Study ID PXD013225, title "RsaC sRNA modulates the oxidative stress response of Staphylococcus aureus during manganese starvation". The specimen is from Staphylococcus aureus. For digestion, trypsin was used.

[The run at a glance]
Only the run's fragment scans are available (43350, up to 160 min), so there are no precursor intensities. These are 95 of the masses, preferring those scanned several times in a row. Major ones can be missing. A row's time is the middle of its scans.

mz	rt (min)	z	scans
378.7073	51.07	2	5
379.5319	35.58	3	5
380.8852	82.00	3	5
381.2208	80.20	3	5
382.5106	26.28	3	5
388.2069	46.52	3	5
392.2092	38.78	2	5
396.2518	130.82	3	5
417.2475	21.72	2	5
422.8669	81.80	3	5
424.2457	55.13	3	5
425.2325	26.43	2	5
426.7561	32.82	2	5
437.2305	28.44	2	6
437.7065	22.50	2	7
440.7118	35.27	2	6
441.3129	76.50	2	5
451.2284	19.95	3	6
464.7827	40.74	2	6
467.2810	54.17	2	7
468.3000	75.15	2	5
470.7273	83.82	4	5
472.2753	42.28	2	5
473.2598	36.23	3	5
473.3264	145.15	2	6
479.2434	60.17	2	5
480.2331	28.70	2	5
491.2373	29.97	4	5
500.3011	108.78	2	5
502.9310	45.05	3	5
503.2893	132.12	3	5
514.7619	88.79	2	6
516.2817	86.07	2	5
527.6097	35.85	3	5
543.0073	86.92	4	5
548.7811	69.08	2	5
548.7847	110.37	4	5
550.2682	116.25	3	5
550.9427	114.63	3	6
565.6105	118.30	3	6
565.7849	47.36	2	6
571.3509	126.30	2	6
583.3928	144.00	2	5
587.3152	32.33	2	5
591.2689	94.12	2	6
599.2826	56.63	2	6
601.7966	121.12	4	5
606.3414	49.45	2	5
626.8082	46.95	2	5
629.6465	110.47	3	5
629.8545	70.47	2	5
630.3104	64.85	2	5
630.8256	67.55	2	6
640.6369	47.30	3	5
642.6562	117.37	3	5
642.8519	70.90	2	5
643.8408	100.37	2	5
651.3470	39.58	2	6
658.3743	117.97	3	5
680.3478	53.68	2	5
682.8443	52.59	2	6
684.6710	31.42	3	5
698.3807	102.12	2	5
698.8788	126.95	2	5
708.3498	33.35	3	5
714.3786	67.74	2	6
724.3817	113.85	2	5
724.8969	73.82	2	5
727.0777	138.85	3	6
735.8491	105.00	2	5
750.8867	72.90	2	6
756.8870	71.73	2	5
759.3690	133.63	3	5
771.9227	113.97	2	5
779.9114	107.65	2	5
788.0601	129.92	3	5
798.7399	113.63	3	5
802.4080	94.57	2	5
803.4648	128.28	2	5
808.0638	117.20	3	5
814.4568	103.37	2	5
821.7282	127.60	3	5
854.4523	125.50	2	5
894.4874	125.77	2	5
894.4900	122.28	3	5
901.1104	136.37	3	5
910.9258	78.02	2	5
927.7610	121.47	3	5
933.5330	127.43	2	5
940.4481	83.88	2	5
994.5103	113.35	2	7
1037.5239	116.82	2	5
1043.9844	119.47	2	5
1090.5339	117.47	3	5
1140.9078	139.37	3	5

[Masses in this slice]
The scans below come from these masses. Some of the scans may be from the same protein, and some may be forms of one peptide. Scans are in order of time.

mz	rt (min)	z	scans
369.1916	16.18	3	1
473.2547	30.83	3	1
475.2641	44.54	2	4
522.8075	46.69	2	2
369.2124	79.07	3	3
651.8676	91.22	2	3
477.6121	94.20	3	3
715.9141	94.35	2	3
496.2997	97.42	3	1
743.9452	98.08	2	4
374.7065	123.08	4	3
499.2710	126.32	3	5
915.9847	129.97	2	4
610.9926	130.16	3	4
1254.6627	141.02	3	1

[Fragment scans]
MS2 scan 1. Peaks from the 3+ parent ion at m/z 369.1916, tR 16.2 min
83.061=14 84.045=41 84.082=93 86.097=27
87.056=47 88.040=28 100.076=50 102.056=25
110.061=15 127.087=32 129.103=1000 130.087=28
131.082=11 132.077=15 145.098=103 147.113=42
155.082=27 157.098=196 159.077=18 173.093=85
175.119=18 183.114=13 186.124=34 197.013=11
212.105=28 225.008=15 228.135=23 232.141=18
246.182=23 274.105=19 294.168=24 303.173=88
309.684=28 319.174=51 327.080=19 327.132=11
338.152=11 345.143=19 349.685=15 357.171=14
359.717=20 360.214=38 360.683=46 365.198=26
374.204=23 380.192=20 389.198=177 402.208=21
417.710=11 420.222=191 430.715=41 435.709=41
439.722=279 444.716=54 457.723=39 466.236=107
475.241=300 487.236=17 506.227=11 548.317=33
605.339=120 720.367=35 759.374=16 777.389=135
Top hit: GVATGN[Deamidated]GKTSGR (0.99)
Source protein: Large ribosomal subunit protein uL15 (rplO, P0A0F5)
Annotation: a2 at 129.103, y10++ at 475.241, y9++ at 439.722, b2 at 157.098, y4 at 420.222, y8++ at 389.198, y8 at 777.389, y6 at 605.339, int(AT-CO) at 145.098, Imm-K-NH3 at 84.082, y6++ at 303.173, int(AT) at 173.093, y3 at 319.174, y7++ at 360.683, y9-H2O++ at 430.715, y7 at 720.367, int(GK) at 186.124, y5 at 548.317, int(AT-H2O) at 155.082, y6-H2O++ at 294.168, int(GKTS) at 374.204, b3 at 228.135, y4-H2O at 402.208, y8-H2O++ at 380.192, int(TGN[Deamidated]) at 274.105, int(ATGN[Deamidated]) at 345.143, y2 at 232.141, int(TG) at 159.077, y1 at 175.119, y8-H2O at 759.374, int(TG-CO) at 131.082

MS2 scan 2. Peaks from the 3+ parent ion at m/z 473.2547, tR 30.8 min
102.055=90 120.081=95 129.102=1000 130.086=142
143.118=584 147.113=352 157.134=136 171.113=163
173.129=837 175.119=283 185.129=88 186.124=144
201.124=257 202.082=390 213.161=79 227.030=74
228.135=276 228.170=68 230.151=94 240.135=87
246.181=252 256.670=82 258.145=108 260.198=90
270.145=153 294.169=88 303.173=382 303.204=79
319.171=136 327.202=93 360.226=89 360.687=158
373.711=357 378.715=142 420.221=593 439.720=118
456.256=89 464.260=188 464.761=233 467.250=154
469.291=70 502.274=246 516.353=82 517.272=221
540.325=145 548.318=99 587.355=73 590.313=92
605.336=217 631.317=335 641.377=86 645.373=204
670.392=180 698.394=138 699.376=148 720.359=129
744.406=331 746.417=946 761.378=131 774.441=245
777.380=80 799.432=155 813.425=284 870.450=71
Against scan 1, the neutral mass is about 312.19 Da heavier. Recurring here: that scan's y4, y5, y6, y6++, y7, y7++, y8 and y9++. Moved by the same mass: that scan's b2 to 469.291 (b5 here), b3 to 540.325 (b6 here).
Top hit: VGRGVATGN[Deamidated]GKTSGR (0.99)
Source protein: Large ribosomal subunit protein uL15 (rplO, P0A0F5)
Annotation: a2 at 129.102, y4 at 420.221, y6++ at 303.173, b9 at 813.425, y1 at 175.119, int(GVA) at 228.135, y6 at 605.336, y7++ at 360.687, precursor-H2O+++ at 467.250, b6 at 540.325, b8 at 698.394, y3 at 319.171, y7 at 720.359, y9++ at 439.720, y5 at 548.318, y6-H2O++ at 294.169, b7 at 641.377, y8 at 777.380, b10 at 870.450, b5 at 469.291

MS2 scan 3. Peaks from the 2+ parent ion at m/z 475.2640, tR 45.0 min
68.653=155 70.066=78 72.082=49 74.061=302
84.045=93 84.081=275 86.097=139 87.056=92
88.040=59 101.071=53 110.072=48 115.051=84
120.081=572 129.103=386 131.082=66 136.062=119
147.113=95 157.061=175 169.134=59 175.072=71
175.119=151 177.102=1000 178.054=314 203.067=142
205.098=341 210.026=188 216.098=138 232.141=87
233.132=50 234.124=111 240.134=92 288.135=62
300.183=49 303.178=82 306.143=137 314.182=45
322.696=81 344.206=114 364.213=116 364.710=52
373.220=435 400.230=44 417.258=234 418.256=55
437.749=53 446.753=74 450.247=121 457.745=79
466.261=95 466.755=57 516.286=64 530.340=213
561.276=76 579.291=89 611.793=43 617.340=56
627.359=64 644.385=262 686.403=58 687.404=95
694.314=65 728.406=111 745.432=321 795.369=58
Top hit: GFTNINRK (0.99)
Source protein: Large ribosomal subunit protein uL15 (rplO, P0A0F5)
Annotation: a2 at 177.102, Imm-F at 120.081, y6++ at 373.220, y1-H2O at 129.103, b2 at 205.098, y6 at 745.432, Imm-T at 74.061, Imm-K-NH3 at 84.081, y5 at 644.385, y3 at 417.258, y4 at 530.340, Imm-L/I at 86.097, int(TN) at 216.098, b3 at 306.143, y6-H2O++ at 364.213, y6-NH3 at 728.406, y1 at 147.113, precursor-H2O++ at 466.261, Imm-N at 87.056, y5++ at 322.696, y7++ at 446.753, y5-NH3 at 627.359, b3-H2O at 288.135, precursor-NH3++ at 466.755, y7-H2O++ at 437.749, y6-NH3++ at 364.710, y5-NH3++ at 314.182, y3-NH3 at 400.230
Looks chimeric with: SDNNKATDEFQR, charge 3, m/z 475.55; its peaks: y1 at 175.119, b2 at 203.067, y2 at 303.178, y3 at 450.247, y4 at 579.291, y5 at 694.314, y6 at 795.369

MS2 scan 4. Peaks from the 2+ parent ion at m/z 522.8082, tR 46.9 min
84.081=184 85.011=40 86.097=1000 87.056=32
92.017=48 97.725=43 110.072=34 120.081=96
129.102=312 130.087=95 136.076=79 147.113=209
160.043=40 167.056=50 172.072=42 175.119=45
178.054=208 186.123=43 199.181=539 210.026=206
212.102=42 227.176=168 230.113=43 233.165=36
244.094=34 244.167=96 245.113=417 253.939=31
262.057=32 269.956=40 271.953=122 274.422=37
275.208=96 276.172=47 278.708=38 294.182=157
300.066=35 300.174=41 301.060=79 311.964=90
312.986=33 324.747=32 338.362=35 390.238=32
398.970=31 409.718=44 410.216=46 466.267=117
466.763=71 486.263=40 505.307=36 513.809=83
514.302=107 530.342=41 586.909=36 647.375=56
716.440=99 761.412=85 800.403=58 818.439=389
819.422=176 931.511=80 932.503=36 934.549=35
Top hit: ILGNGSLDKK (0.99)
Source protein: Large ribosomal subunit protein uL15 (rplO, P0A0F5)
Annotation: Imm-L/I at 86.097, a2 at 199.181, y8 at 818.439, y1-H2O at 129.102, y1 at 147.113, Imm-K-NH3 at 84.081, b2 at 227.176, y9++ at 466.267, precursor-NH3++ at 514.302, y2 at 275.208, y1-NH3 at 130.087, y7 at 761.412, precursor-H2O++ at 513.809, y9 at 931.511, y6 at 647.375, y8++ M+1 at 410.216, y8++ at 409.718, int(GN) at 172.072, y3 at 390.238, Imm-N at 87.056

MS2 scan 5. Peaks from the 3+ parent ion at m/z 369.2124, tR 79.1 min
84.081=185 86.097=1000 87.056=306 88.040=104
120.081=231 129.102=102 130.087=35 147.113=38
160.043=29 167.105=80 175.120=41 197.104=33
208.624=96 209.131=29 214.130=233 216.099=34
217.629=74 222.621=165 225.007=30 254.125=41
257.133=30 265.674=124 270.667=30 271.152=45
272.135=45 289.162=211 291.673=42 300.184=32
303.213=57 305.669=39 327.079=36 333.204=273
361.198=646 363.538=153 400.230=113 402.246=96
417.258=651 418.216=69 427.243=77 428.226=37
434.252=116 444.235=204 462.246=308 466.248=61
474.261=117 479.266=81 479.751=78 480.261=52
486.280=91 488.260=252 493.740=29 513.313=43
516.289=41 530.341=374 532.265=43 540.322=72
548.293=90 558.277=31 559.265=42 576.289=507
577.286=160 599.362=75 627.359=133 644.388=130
Against scan 3, this peptide measures about 156.10 Da heavier. The peaks in common include that scan's y1, y3, y4 and y5. Moved by the same mass: that scan's b2 to 361.198 (b3 here), b3 to 462.246 (b4 here).
Top hit: RGFTNINRK (0.99)
Source protein: Large ribosomal subunit protein uL15 (rplO, P0A0F5)
Annotation: Imm-L/I at 86.097, y3 at 417.258, b3 at 361.198, b5 at 576.289, y4 at 530.341, b4 at 462.246, Imm-N at 87.056, a3 at 333.204, b2 at 214.130, Imm-F at 120.081, b4-H2O at 444.235, Imm-K-NH3 at 84.081, b4-H2O++ at 222.621, precursor-NH3+++ at 363.538, y5-NH3 at 627.359, y5 at 644.388, y4++ at 265.674, a4 at 434.252, y3-NH3 at 400.230, y1-H2O at 129.102, a5 at 548.293, y2 at 303.213, b8++ at 480.261, int(NR) at 271.152, y4-NH3 at 513.313, b5-NH3 at 559.265, y1 at 147.113, y1-NH3 at 130.087, int(TN) at 216.099, b2-NH3 at 197.104, b5-H2O at 558.277, y3++ at 209.131

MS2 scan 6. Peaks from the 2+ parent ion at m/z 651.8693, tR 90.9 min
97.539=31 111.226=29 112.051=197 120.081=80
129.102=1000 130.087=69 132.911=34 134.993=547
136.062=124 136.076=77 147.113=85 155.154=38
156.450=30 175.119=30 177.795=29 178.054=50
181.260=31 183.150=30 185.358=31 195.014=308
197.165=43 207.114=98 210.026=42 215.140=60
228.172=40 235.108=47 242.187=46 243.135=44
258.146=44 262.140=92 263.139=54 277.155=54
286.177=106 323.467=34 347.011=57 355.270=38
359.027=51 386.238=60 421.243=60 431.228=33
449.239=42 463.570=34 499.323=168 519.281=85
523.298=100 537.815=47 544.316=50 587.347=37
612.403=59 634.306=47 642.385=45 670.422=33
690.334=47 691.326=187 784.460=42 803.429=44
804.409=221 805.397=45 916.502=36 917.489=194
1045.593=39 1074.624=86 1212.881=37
Top hit: SGIKILGN[Deamidated]GSLDK (0.99)
Source protein: Large ribosomal subunit protein uL15 (rplO, P0A0F5)
Annotation: y1-H2O at 129.102, y8 at 804.409, y9 at 917.489, y7 at 691.326, b5 at 499.323, y10++ at 523.298, y2 at 262.140, y1 at 147.113, y5 at 519.281, y1-NH3 at 130.087, b9++ at 421.243, b4 at 386.238, b6 at 612.403, y6 at 634.306, b3 at 258.146, b8 at 784.460, y10 at 1045.593, int(IKI) at 355.270

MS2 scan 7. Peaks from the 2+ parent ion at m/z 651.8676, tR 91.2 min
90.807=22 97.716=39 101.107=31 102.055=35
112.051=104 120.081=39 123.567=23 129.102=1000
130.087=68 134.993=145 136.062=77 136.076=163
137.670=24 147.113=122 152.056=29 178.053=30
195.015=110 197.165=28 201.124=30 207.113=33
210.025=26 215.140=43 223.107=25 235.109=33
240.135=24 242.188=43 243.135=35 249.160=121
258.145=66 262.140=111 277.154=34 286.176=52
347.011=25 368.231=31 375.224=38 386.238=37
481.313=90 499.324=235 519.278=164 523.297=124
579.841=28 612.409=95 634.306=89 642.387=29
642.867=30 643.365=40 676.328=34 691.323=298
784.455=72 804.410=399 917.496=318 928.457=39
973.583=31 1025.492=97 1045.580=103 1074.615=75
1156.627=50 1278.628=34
Same precursor as scan 6 and at about the same time. Shared peaks include that scan's y1, y2, y5, y6, y7, y8, y9 and y10++.
Top hit: SGIKILGN[Deamidated]GSLDK (0.99)
Source protein: Large ribosomal subunit protein uL15 (rplO, P0A0F5)
Annotation: y1-H2O at 129.102, y8 at 804.410, y9 at 917.496, y7 at 691.323, b5 at 499.324, y5 at 519.278, y10++ at 523.297, y1 at 147.113, y2 at 262.140, b6 at 612.409, b5-H2O at 481.313, y6 at 634.306, b8 at 784.455, y1-NH3 at 130.087, b3 at 258.145, b12 at 1156.627, int(IK) at 242.188, precursor-H2O++ M+1 at 643.365, y3 at 375.224, b4 at 386.238, b4-H2O at 368.231, Imm-K at 101.107, precursor-H2O++ at 642.867, int(SL) at 201.124, y11++ at 579.841, b3-H2O at 240.135

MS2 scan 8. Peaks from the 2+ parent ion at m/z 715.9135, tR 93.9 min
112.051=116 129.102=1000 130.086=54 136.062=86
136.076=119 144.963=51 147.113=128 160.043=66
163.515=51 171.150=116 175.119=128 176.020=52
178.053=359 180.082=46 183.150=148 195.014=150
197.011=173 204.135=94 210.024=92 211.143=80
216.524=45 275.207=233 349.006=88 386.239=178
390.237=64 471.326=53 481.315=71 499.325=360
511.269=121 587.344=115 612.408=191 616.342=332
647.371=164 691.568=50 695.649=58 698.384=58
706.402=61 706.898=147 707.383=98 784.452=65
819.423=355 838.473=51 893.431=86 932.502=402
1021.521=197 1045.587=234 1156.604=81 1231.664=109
Relative to scan 6, this peptide measures about 128.09 Da heavier. The peaks in common include scan 6's b4, b5, b6, b8 and y1. Moved by the same mass: scan 6's y2 to 390.237 (y3 here), y5 to 647.371 (y6 here), y7 to 819.423 (y8 here), y8 to 932.502 (y9 here), y9 to 1045.587 (y10 here).
Top hit: SGIKILGN[Deamidated]GSLDKK (0.98)
Source protein: Large ribosomal subunit protein uL15 (rplO, P0A0F5)
Annotation: y1-H2O at 129.102, y9 at 932.502, b5 at 499.325, y8 at 819.423, y10 at 1045.587, y2 at 275.207, b6 at 612.408, b4 at 386.239, y6 at 647.371, y1 at 147.113, y11++ at 587.344, b12 at 1156.604, b5-H2O at 481.315, b8 at 784.452, y3 at 390.237, y1-NH3 at 130.086, a5 at 471.326

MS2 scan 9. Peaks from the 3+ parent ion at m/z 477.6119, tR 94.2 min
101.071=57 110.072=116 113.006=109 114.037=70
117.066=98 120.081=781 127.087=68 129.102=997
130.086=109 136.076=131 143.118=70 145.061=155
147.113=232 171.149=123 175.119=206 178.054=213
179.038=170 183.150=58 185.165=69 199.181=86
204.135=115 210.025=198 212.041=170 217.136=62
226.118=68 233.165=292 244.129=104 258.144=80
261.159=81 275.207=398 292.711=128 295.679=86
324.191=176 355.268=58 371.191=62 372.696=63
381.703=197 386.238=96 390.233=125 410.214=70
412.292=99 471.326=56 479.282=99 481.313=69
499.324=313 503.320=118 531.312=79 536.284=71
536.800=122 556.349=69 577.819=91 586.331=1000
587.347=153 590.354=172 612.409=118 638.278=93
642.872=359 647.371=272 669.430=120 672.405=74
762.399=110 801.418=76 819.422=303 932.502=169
The same neutral mass as scan 8, at another charge and at about the same time. The peaks in common include that scan's b6, y1, y2, y3, y6, y8, y9 and y11++.
Top hit: SGIKILGN[Deamidated]GSLDKK (0.99)
Source protein: Large ribosomal subunit protein uL15 (rplO, P0A0F5)
Annotation: y1-H2O at 129.102, y2 at 275.207, b5 at 499.324, y8 at 819.422, y6 at 647.371, y1 at 147.113, y7++ at 381.703, y6++ at 324.191, y5 at 590.354, y9 at 932.502, b2 at 145.061, y11++ at 587.347, y3 at 390.233, b7 at 669.430, b6 at 612.409, y4 at 503.320, y7 at 762.399, y1-NH3 at 130.086, int(DK) at 244.129, int(GIKI) at 412.292, a2 at 117.066, b4 at 386.238, y5++ at 295.679, b3 at 258.144, y8-H2O at 801.418, y13++ at 672.405, y8++ at 410.214, b5-H2O at 481.313, y7-H2O++ at 372.696, int(IKI) at 355.268, a5 at 471.326

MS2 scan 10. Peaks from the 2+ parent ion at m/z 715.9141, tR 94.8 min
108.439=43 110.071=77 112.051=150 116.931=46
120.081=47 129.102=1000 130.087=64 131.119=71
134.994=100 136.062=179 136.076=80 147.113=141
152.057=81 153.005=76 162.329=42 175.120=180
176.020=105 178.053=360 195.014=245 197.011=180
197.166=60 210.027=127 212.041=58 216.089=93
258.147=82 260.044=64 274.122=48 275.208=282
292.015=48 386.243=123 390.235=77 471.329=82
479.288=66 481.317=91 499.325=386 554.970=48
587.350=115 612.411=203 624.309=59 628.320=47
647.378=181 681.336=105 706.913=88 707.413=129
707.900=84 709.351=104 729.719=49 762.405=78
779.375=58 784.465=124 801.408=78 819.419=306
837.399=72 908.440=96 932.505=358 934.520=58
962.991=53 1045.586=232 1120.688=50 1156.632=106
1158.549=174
Same neutral mass as scan 9, at another charge. Shared peaks include that scan's y1, y2, y3, y6, y7, y8, y9 and y11++.
Top hit: SGIKILGN[Deamidated]GSLDKK (0.99)
Source protein: Large ribosomal subunit protein uL15 (rplO, P0A0F5)
Annotation: y1-H2O at 129.102, b5 at 499.325, y9 at 932.505, y8 at 819.419, y2 at 275.208, y10 at 1045.586, b6 at 612.411, y6 at 647.378, y1 at 147.113, precursor-NH3++ at 707.413, b8 at 784.465, b4 at 386.243, y11++ at 587.350, b12 at 1156.632, b5-H2O at 481.317, precursor-H2O++ at 706.913, a5 at 471.329, b3 at 258.147, y7 at 762.405, y8-H2O at 801.408, y3 at 390.235, y1-NH3 at 130.087

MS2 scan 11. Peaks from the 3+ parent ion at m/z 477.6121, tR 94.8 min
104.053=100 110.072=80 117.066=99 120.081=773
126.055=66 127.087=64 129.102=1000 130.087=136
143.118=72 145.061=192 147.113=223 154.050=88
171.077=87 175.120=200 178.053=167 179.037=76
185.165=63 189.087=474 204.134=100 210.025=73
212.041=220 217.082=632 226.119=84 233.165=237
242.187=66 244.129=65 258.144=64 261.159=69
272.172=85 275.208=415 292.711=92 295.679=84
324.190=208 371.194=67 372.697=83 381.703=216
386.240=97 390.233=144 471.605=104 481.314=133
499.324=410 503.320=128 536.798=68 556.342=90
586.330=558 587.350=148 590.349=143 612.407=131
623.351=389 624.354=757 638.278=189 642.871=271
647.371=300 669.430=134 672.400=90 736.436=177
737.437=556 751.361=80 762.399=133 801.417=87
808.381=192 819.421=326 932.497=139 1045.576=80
Same precursor as scan 9. Shared peaks include scan 9's y6, y6++, y7, y7++, y8, y9, y11++ and y13++.
Top hit: SGIKILGN[Deamidated]GSLDKK (0.99)
Source protein: Large ribosomal subunit protein uL15 (rplO, P0A0F5)
Annotation: y1-H2O at 129.102, y2 at 275.208, b5 at 499.324, y8 at 819.421, y6 at 647.371, y1 at 147.113, y7++ at 381.703, y6++ at 324.190, b2 at 145.061, y11++ at 587.350, y3 at 390.233, y5 at 590.349, y9 at 932.497, y1-NH3 at 130.087, b7 at 669.430, b5-H2O at 481.314, y7 at 762.399, b6 at 612.407, y4 at 503.320, precursor-H2O+++ at 471.605, a2 at 117.066, b4 at 386.240, y13++ at 672.400, y8-H2O at 801.417, y5++ at 295.679, y7-H2O++ at 372.697, b3 at 258.144

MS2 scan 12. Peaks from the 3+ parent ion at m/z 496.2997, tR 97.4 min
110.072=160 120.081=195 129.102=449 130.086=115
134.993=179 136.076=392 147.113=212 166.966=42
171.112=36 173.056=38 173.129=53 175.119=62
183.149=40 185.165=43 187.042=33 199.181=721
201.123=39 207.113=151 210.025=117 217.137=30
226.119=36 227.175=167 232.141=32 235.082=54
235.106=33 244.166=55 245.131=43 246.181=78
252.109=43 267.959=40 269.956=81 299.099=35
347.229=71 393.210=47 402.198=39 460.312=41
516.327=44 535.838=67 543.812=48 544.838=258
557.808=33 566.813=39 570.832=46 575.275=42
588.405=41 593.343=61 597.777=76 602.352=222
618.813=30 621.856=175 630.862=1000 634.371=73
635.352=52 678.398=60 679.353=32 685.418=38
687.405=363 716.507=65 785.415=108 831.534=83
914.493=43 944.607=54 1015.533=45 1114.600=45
Against scan 4, the neutral mass is about 442.28 Da heavier. Recurring here: scan 4's b2 and y1. Shifted by that mass, divided by the ion's charge: scan 4's y8++ to 630.862 (y12++ here), y9++ to 687.405 (y13++ here).
Top hit: ILGN[Deamidated]GSLDKKLTVK (0.99)
Source protein: Large ribosomal subunit protein uL15 (rplO, P0A0F5)
Annotation: y12++ at 630.862, a2 at 199.181, y1-H2O at 129.102, y13++ at 687.405, y10++ at 544.838, y11++ at 602.352, y1 at 147.113, y12-H2O++ at 621.856, b2 at 227.175, y1-NH3 at 130.086, y7 at 831.534, y2 at 246.181, y3 at 347.229, y10-H2O++ at 535.838, y6 at 716.507, y11-H2O++ at 593.343, y13-H2O++ at 678.398, y8 at 944.607, int(SL-CO) at 173.129, b11++ at 570.832, y9++ at 516.327, y5 at 588.405, y4 at 460.312, int(SL) at 201.123, int(GN[Deamidated]) at 173.056, int(LG) at 171.112

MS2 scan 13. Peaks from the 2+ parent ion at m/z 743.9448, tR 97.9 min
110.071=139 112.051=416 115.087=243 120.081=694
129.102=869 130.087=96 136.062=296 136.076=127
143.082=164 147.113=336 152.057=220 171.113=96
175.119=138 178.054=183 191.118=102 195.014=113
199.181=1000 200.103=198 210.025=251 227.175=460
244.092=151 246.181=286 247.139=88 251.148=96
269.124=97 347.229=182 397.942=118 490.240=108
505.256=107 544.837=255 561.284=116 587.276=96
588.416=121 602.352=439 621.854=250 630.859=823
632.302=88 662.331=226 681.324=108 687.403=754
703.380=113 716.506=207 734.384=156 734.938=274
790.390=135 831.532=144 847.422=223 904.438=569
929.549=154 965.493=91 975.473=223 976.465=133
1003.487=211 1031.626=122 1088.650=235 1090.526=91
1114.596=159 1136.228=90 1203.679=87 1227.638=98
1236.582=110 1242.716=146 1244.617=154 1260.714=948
Same neutral mass as scan 12, in a different charge state and at about the same time. Shared peaks include scan 12's y3, y5, y6, y7, y10++, y11++, y12++ and y13++.
Top hit: ILGN[Deamidated]GSLDKKLTVK (0.99)
Source protein: Large ribosomal subunit protein uL15 (rplO, P0A0F5)
Annotation: a2 at 199.181, y12 at 1260.714, y1-H2O at 129.102, y12++ at 630.859, y13++ at 687.403, b2 at 227.175, y11++ at 602.352, y1 at 147.113, y2 at 246.181, precursor-H2O++ at 734.938, y10++ at 544.837, y12-H2O++ at 621.854, y10 at 1088.650, y6 at 716.506, y3 at 347.229, y12-H2O at 1242.716, y7 at 831.532, y5 at 588.416, y1-NH3 at 130.087, int(LG) at 171.113, y11 at 1203.679

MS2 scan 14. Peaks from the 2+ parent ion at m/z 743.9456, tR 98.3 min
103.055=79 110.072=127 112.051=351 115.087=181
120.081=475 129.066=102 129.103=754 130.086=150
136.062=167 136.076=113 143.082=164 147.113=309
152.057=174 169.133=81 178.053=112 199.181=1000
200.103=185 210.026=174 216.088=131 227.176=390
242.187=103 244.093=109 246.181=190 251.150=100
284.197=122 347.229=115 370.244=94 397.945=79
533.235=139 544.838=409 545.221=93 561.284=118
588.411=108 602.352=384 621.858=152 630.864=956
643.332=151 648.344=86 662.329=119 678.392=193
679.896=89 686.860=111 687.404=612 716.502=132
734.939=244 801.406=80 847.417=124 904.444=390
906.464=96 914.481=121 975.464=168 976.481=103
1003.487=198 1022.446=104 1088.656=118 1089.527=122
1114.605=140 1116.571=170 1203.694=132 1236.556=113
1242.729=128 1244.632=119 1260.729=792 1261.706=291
Same neutral mass as scan 12, at another charge. Recurring here: scan 12's y2, y3, y5, y6, y10++, y11++, y12++ and y13++.
Top hit: ILGN[Deamidated]GSLDKKLTVK (0.99)
Source protein: Large ribosomal subunit protein uL15 (rplO, P0A0F5)
Annotation: a2 at 199.181, y12++ at 630.864, y1-H2O at 129.103, y13++ at 687.404, y10++ at 544.838, b2 at 227.176, y11++ at 602.352, y1 at 147.113, precursor-H2O++ at 734.939, y2 at 246.181, y12-H2O++ at 621.858, y1-NH3 at 130.086, y6 at 716.502, y11 at 1203.694, b3 at 284.197, y3 at 347.229, y5 at 588.411, int(KL) at 242.187

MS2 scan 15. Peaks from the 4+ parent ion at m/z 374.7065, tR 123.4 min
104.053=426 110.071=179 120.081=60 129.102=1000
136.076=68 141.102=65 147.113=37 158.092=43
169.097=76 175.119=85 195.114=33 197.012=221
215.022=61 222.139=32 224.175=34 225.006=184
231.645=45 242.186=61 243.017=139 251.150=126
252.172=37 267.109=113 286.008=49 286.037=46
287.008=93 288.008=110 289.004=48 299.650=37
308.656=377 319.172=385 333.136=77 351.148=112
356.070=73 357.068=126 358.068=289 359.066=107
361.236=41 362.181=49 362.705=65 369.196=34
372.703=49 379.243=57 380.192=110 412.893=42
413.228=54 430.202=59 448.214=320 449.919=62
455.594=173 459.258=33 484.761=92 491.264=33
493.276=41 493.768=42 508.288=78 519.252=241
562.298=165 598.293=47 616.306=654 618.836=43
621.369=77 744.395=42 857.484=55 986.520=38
Top hit: MKLHELKPAEGSR (0.99)
Source protein: Large ribosomal subunit protein uL15 (rplO, P0A0F5)
Annotation: y6 at 616.306, Imm-M at 104.053, y3 at 319.172, y6++ at 308.656, y4 at 448.214, y5 at 519.252, Imm-H at 110.071, y12+++ at 455.594, y10++ at 562.298, int(LH) at 251.150, int(HE) at 267.109, int(LHE) at 380.192, y9-H2O++ at 484.761, y1 at 175.119, int(KLHE) at 508.288, int(PA) at 169.097, int(PA-CO) at 141.102, int(KL) at 242.186, y4-H2O at 430.202, int(KLH) at 379.243, y8 at 857.484, y11+++ M+1 at 413.228, y7++ at 372.703, int(LHE-H2O) at 362.181, y6-H2O at 598.293, y1-NH3 at 158.092, y11++ at 618.836, y9++ at 493.768, y7 at 744.395, y11+++ at 412.893, int(LHEL) at 493.276, y9 at 986.520, y6-H2O++ at 299.650

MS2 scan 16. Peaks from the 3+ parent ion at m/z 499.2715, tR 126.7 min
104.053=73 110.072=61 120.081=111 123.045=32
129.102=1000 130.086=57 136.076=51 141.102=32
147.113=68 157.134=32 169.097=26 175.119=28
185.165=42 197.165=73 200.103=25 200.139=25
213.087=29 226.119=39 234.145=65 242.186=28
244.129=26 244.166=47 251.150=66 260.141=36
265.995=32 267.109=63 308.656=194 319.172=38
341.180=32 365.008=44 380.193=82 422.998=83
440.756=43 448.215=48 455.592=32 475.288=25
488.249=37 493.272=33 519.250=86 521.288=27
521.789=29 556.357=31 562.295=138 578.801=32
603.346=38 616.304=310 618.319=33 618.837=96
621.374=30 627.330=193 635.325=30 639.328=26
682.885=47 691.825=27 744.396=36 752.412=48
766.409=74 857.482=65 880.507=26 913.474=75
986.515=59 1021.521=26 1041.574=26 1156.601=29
Same neutral mass as scan 15, in a different charge state, but 3 min later. Recurring here: scan 15's y5, y6, y6++, y7, y8, y10++, y11++ and y12+++.
Top hit: MKLHELKPAEGSR (0.99)
Source protein: Large ribosomal subunit protein uL15 (rplO, P0A0F5)
Annotation: y6 at 616.304, y6++ at 308.656, y10++ at 562.295, y11++ at 618.837, y5 at 519.250, int(LHE) at 380.193, Imm-M at 104.053, y8 at 857.482, Imm-H at 110.072, b6 at 752.412, y4 at 448.215, y12++ at 682.885, b7++ at 440.756, y3 at 319.172, y7 at 744.396, b2 at 260.141, precursor-H2O+++ at 493.272, y12+++ at 455.592, y1 at 175.119, b7 at 880.507, b5 at 639.328

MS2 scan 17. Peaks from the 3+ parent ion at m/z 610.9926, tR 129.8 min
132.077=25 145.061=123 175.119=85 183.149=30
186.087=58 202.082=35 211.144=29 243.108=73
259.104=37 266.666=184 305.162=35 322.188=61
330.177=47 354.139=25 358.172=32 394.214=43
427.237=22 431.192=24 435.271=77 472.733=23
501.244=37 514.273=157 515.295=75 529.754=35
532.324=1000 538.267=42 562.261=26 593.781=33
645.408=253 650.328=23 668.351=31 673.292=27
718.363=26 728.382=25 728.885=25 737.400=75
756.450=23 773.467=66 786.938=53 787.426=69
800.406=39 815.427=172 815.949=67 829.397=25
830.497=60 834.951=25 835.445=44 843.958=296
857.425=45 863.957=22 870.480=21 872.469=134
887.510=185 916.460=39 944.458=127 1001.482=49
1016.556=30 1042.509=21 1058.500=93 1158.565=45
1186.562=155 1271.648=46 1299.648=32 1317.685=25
Top hit: SGGGVRPGFEGGQLPLFR (0.99)
Source protein: Large ribosomal subunit protein uL15 (rplO, P0A0F5)
Annotation: y4 at 532.324, y16++ at 843.958, y5 at 645.408, y8 at 887.510, y4++ at 266.666, b6 at 514.273, b13 at 1186.562, y17++ at 872.469, b10 at 944.458, b2 at 145.061, b12 at 1058.500, y1 at 175.119, y3 at 435.271, y13++ at 737.400, y4-NH3 at 515.295, int(GGQ) at 243.108, y6 at 773.467, y2 at 322.188, y7 at 830.497, int(GQ) at 186.087, y14++ at 786.938, b11 at 1001.482, a5 at 330.177, a14 at 1271.648, a13 at 1158.565, y16-NH3++ at 835.445, a10 at 916.460, b4 at 259.104, b11++ at 501.244, y2-NH3 at 305.162, b3 at 202.082, b12++ at 529.754, b13++ at 593.781, b14 at 1299.648, b5 at 358.172, b8 at 668.351, int(LP-CO) at 183.149, y9 at 1016.556, int(LP) at 211.144, y16-H2O++ at 834.951, y13-NH3++ at 728.885, y12 at 1317.685, int(PGFE) at 431.192, b14++ at 650.328, b10++ at 472.733, y17-NH3++ at 863.957, y8-NH3 at 870.480

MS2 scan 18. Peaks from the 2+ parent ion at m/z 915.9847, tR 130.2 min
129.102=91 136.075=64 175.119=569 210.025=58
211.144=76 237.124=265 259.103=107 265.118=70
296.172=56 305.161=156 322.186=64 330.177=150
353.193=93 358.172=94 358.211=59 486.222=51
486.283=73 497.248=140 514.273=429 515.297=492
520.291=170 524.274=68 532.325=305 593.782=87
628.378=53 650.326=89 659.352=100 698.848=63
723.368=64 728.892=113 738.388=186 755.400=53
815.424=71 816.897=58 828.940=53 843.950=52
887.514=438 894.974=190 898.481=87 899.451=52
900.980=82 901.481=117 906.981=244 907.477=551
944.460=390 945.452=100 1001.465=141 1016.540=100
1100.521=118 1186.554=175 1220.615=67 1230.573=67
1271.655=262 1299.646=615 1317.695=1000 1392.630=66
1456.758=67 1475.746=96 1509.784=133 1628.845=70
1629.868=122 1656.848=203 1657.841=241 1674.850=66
The same neutral mass as scan 17, in a different charge state and at about the same time. The peaks in common include that scan's b14++, y1, y2, y4, y8, y9, y12 and y16++.
Top hit: SGGGVRPGFEGGQLPLFR (0.99)
Source protein: Large ribosomal subunit protein uL15 (rplO, P0A0F5)
Annotation: y12 at 1317.695, b14 at 1299.646, y1 at 175.119, precursor-NH3++ at 907.477, y4-NH3 at 515.297, y8 at 887.514, b6 at 514.273, b10 at 944.460, y4 at 532.325, a14 at 1271.655, precursor-H2O++ at 906.981, b17 M+1 at 1657.841, b17 at 1656.848, b13 at 1186.554, y2-NH3 at 305.161, a5 at 330.177, b11 at 1001.465, b6-NH3 at 497.248, b16 at 1509.784, y15 at 1629.868, y13-NH3++ at 728.892, b4 at 259.103, y9 at 1016.540, y12++ at 659.352, b5 at 358.172, b14++ at 650.326, b13++ at 593.782, int(LP) at 211.144, b9 at 815.424, a17 at 1628.845, y13-NH3 at 1456.758, y2 at 322.186, b15++ at 698.848, int(PLF) at 358.211, b17++ at 828.940, y5-NH3 at 628.378, b16++ at 755.400, y16++ at 843.950

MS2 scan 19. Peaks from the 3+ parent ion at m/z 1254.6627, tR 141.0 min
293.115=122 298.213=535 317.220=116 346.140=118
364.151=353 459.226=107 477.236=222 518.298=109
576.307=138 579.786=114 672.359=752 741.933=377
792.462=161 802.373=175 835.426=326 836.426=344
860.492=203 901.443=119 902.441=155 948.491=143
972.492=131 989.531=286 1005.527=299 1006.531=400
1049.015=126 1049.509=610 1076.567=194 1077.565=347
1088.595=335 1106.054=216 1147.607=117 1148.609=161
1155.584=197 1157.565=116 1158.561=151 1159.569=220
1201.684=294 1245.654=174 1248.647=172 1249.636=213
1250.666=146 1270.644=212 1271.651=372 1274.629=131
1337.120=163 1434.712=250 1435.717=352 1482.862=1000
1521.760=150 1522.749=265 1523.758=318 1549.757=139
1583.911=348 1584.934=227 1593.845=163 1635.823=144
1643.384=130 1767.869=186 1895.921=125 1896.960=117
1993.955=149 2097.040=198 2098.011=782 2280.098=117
Top hit: EYAIVNLDQLNKFEDGTEVTPALLVESGVVKNEK (0.90)
Source protein: Large ribosomal subunit protein uL15 (rplO, P0A0F5)
Annotation: y14 at 1482.862, int(ALL) at 298.213, y14++ at 741.933, b3 at 364.151, y15 at 1583.911, y10 at 1088.595, b28++ at 1523.758, y11 at 1201.684, y9 at 989.531, b4 at 477.236, y8 at 860.492, precursor-H2O+++ at 1248.647, y29++ at 1593.845, y15++ at 792.462, b5 at 576.307, y9-NH3 at 972.492, y30++ at 1643.384, b2 at 293.115, b8-NH3 at 901.443, b3-H2O at 346.140, b20 at 2280.098, y4 at 518.298, b4-H2O at 459.226

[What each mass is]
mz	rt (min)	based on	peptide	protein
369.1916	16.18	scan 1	GVATGN[Deamidated]GKTSGR	rplO
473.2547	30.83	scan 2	VGRGVATGN[Deamidated]GKTSGR	rplO
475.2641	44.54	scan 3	GFTNINRK	rplO
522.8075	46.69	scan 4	ILGNGSLDKK	rplO
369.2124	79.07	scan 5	RGFTNINRK	rplO
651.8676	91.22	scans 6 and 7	SGIKILGN[Deamidated]GSLDK	rplO
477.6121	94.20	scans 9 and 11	SGIKILGN[Deamidated]GSLDKK	rplO
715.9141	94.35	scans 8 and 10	SGIKILGN[Deamidated]GSLDKK	rplO
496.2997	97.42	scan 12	ILGN[Deamidated]GSLDKKLTVK	rplO
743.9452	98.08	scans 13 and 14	ILGN[Deamidated]GSLDKKLTVK	rplO
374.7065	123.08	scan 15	MKLHELKPAEGSR	rplO
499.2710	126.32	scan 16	MKLHELKPAEGSR	rplO
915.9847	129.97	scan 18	SGGGVRPGFEGGQLPLFR	rplO
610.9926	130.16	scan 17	SGGGVRPGFEGGQLPLFR	rplO
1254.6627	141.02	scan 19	EYAIVNLDQLNKFEDGTEVTPALLVESGVVKNEK	rplO

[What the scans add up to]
- Scans 1, 2, 3, 4, 5, 6, 7, 8, 9, 10, 11, 12, 13, 14, 15, 16, 17, 18 and 19: 11 peptides of Large ribosomal subunit protein uL15 (rplO, P0A0F5). These scans cover residues 1-13, 19-33, 42-59 and 64-124 of its 146 residues.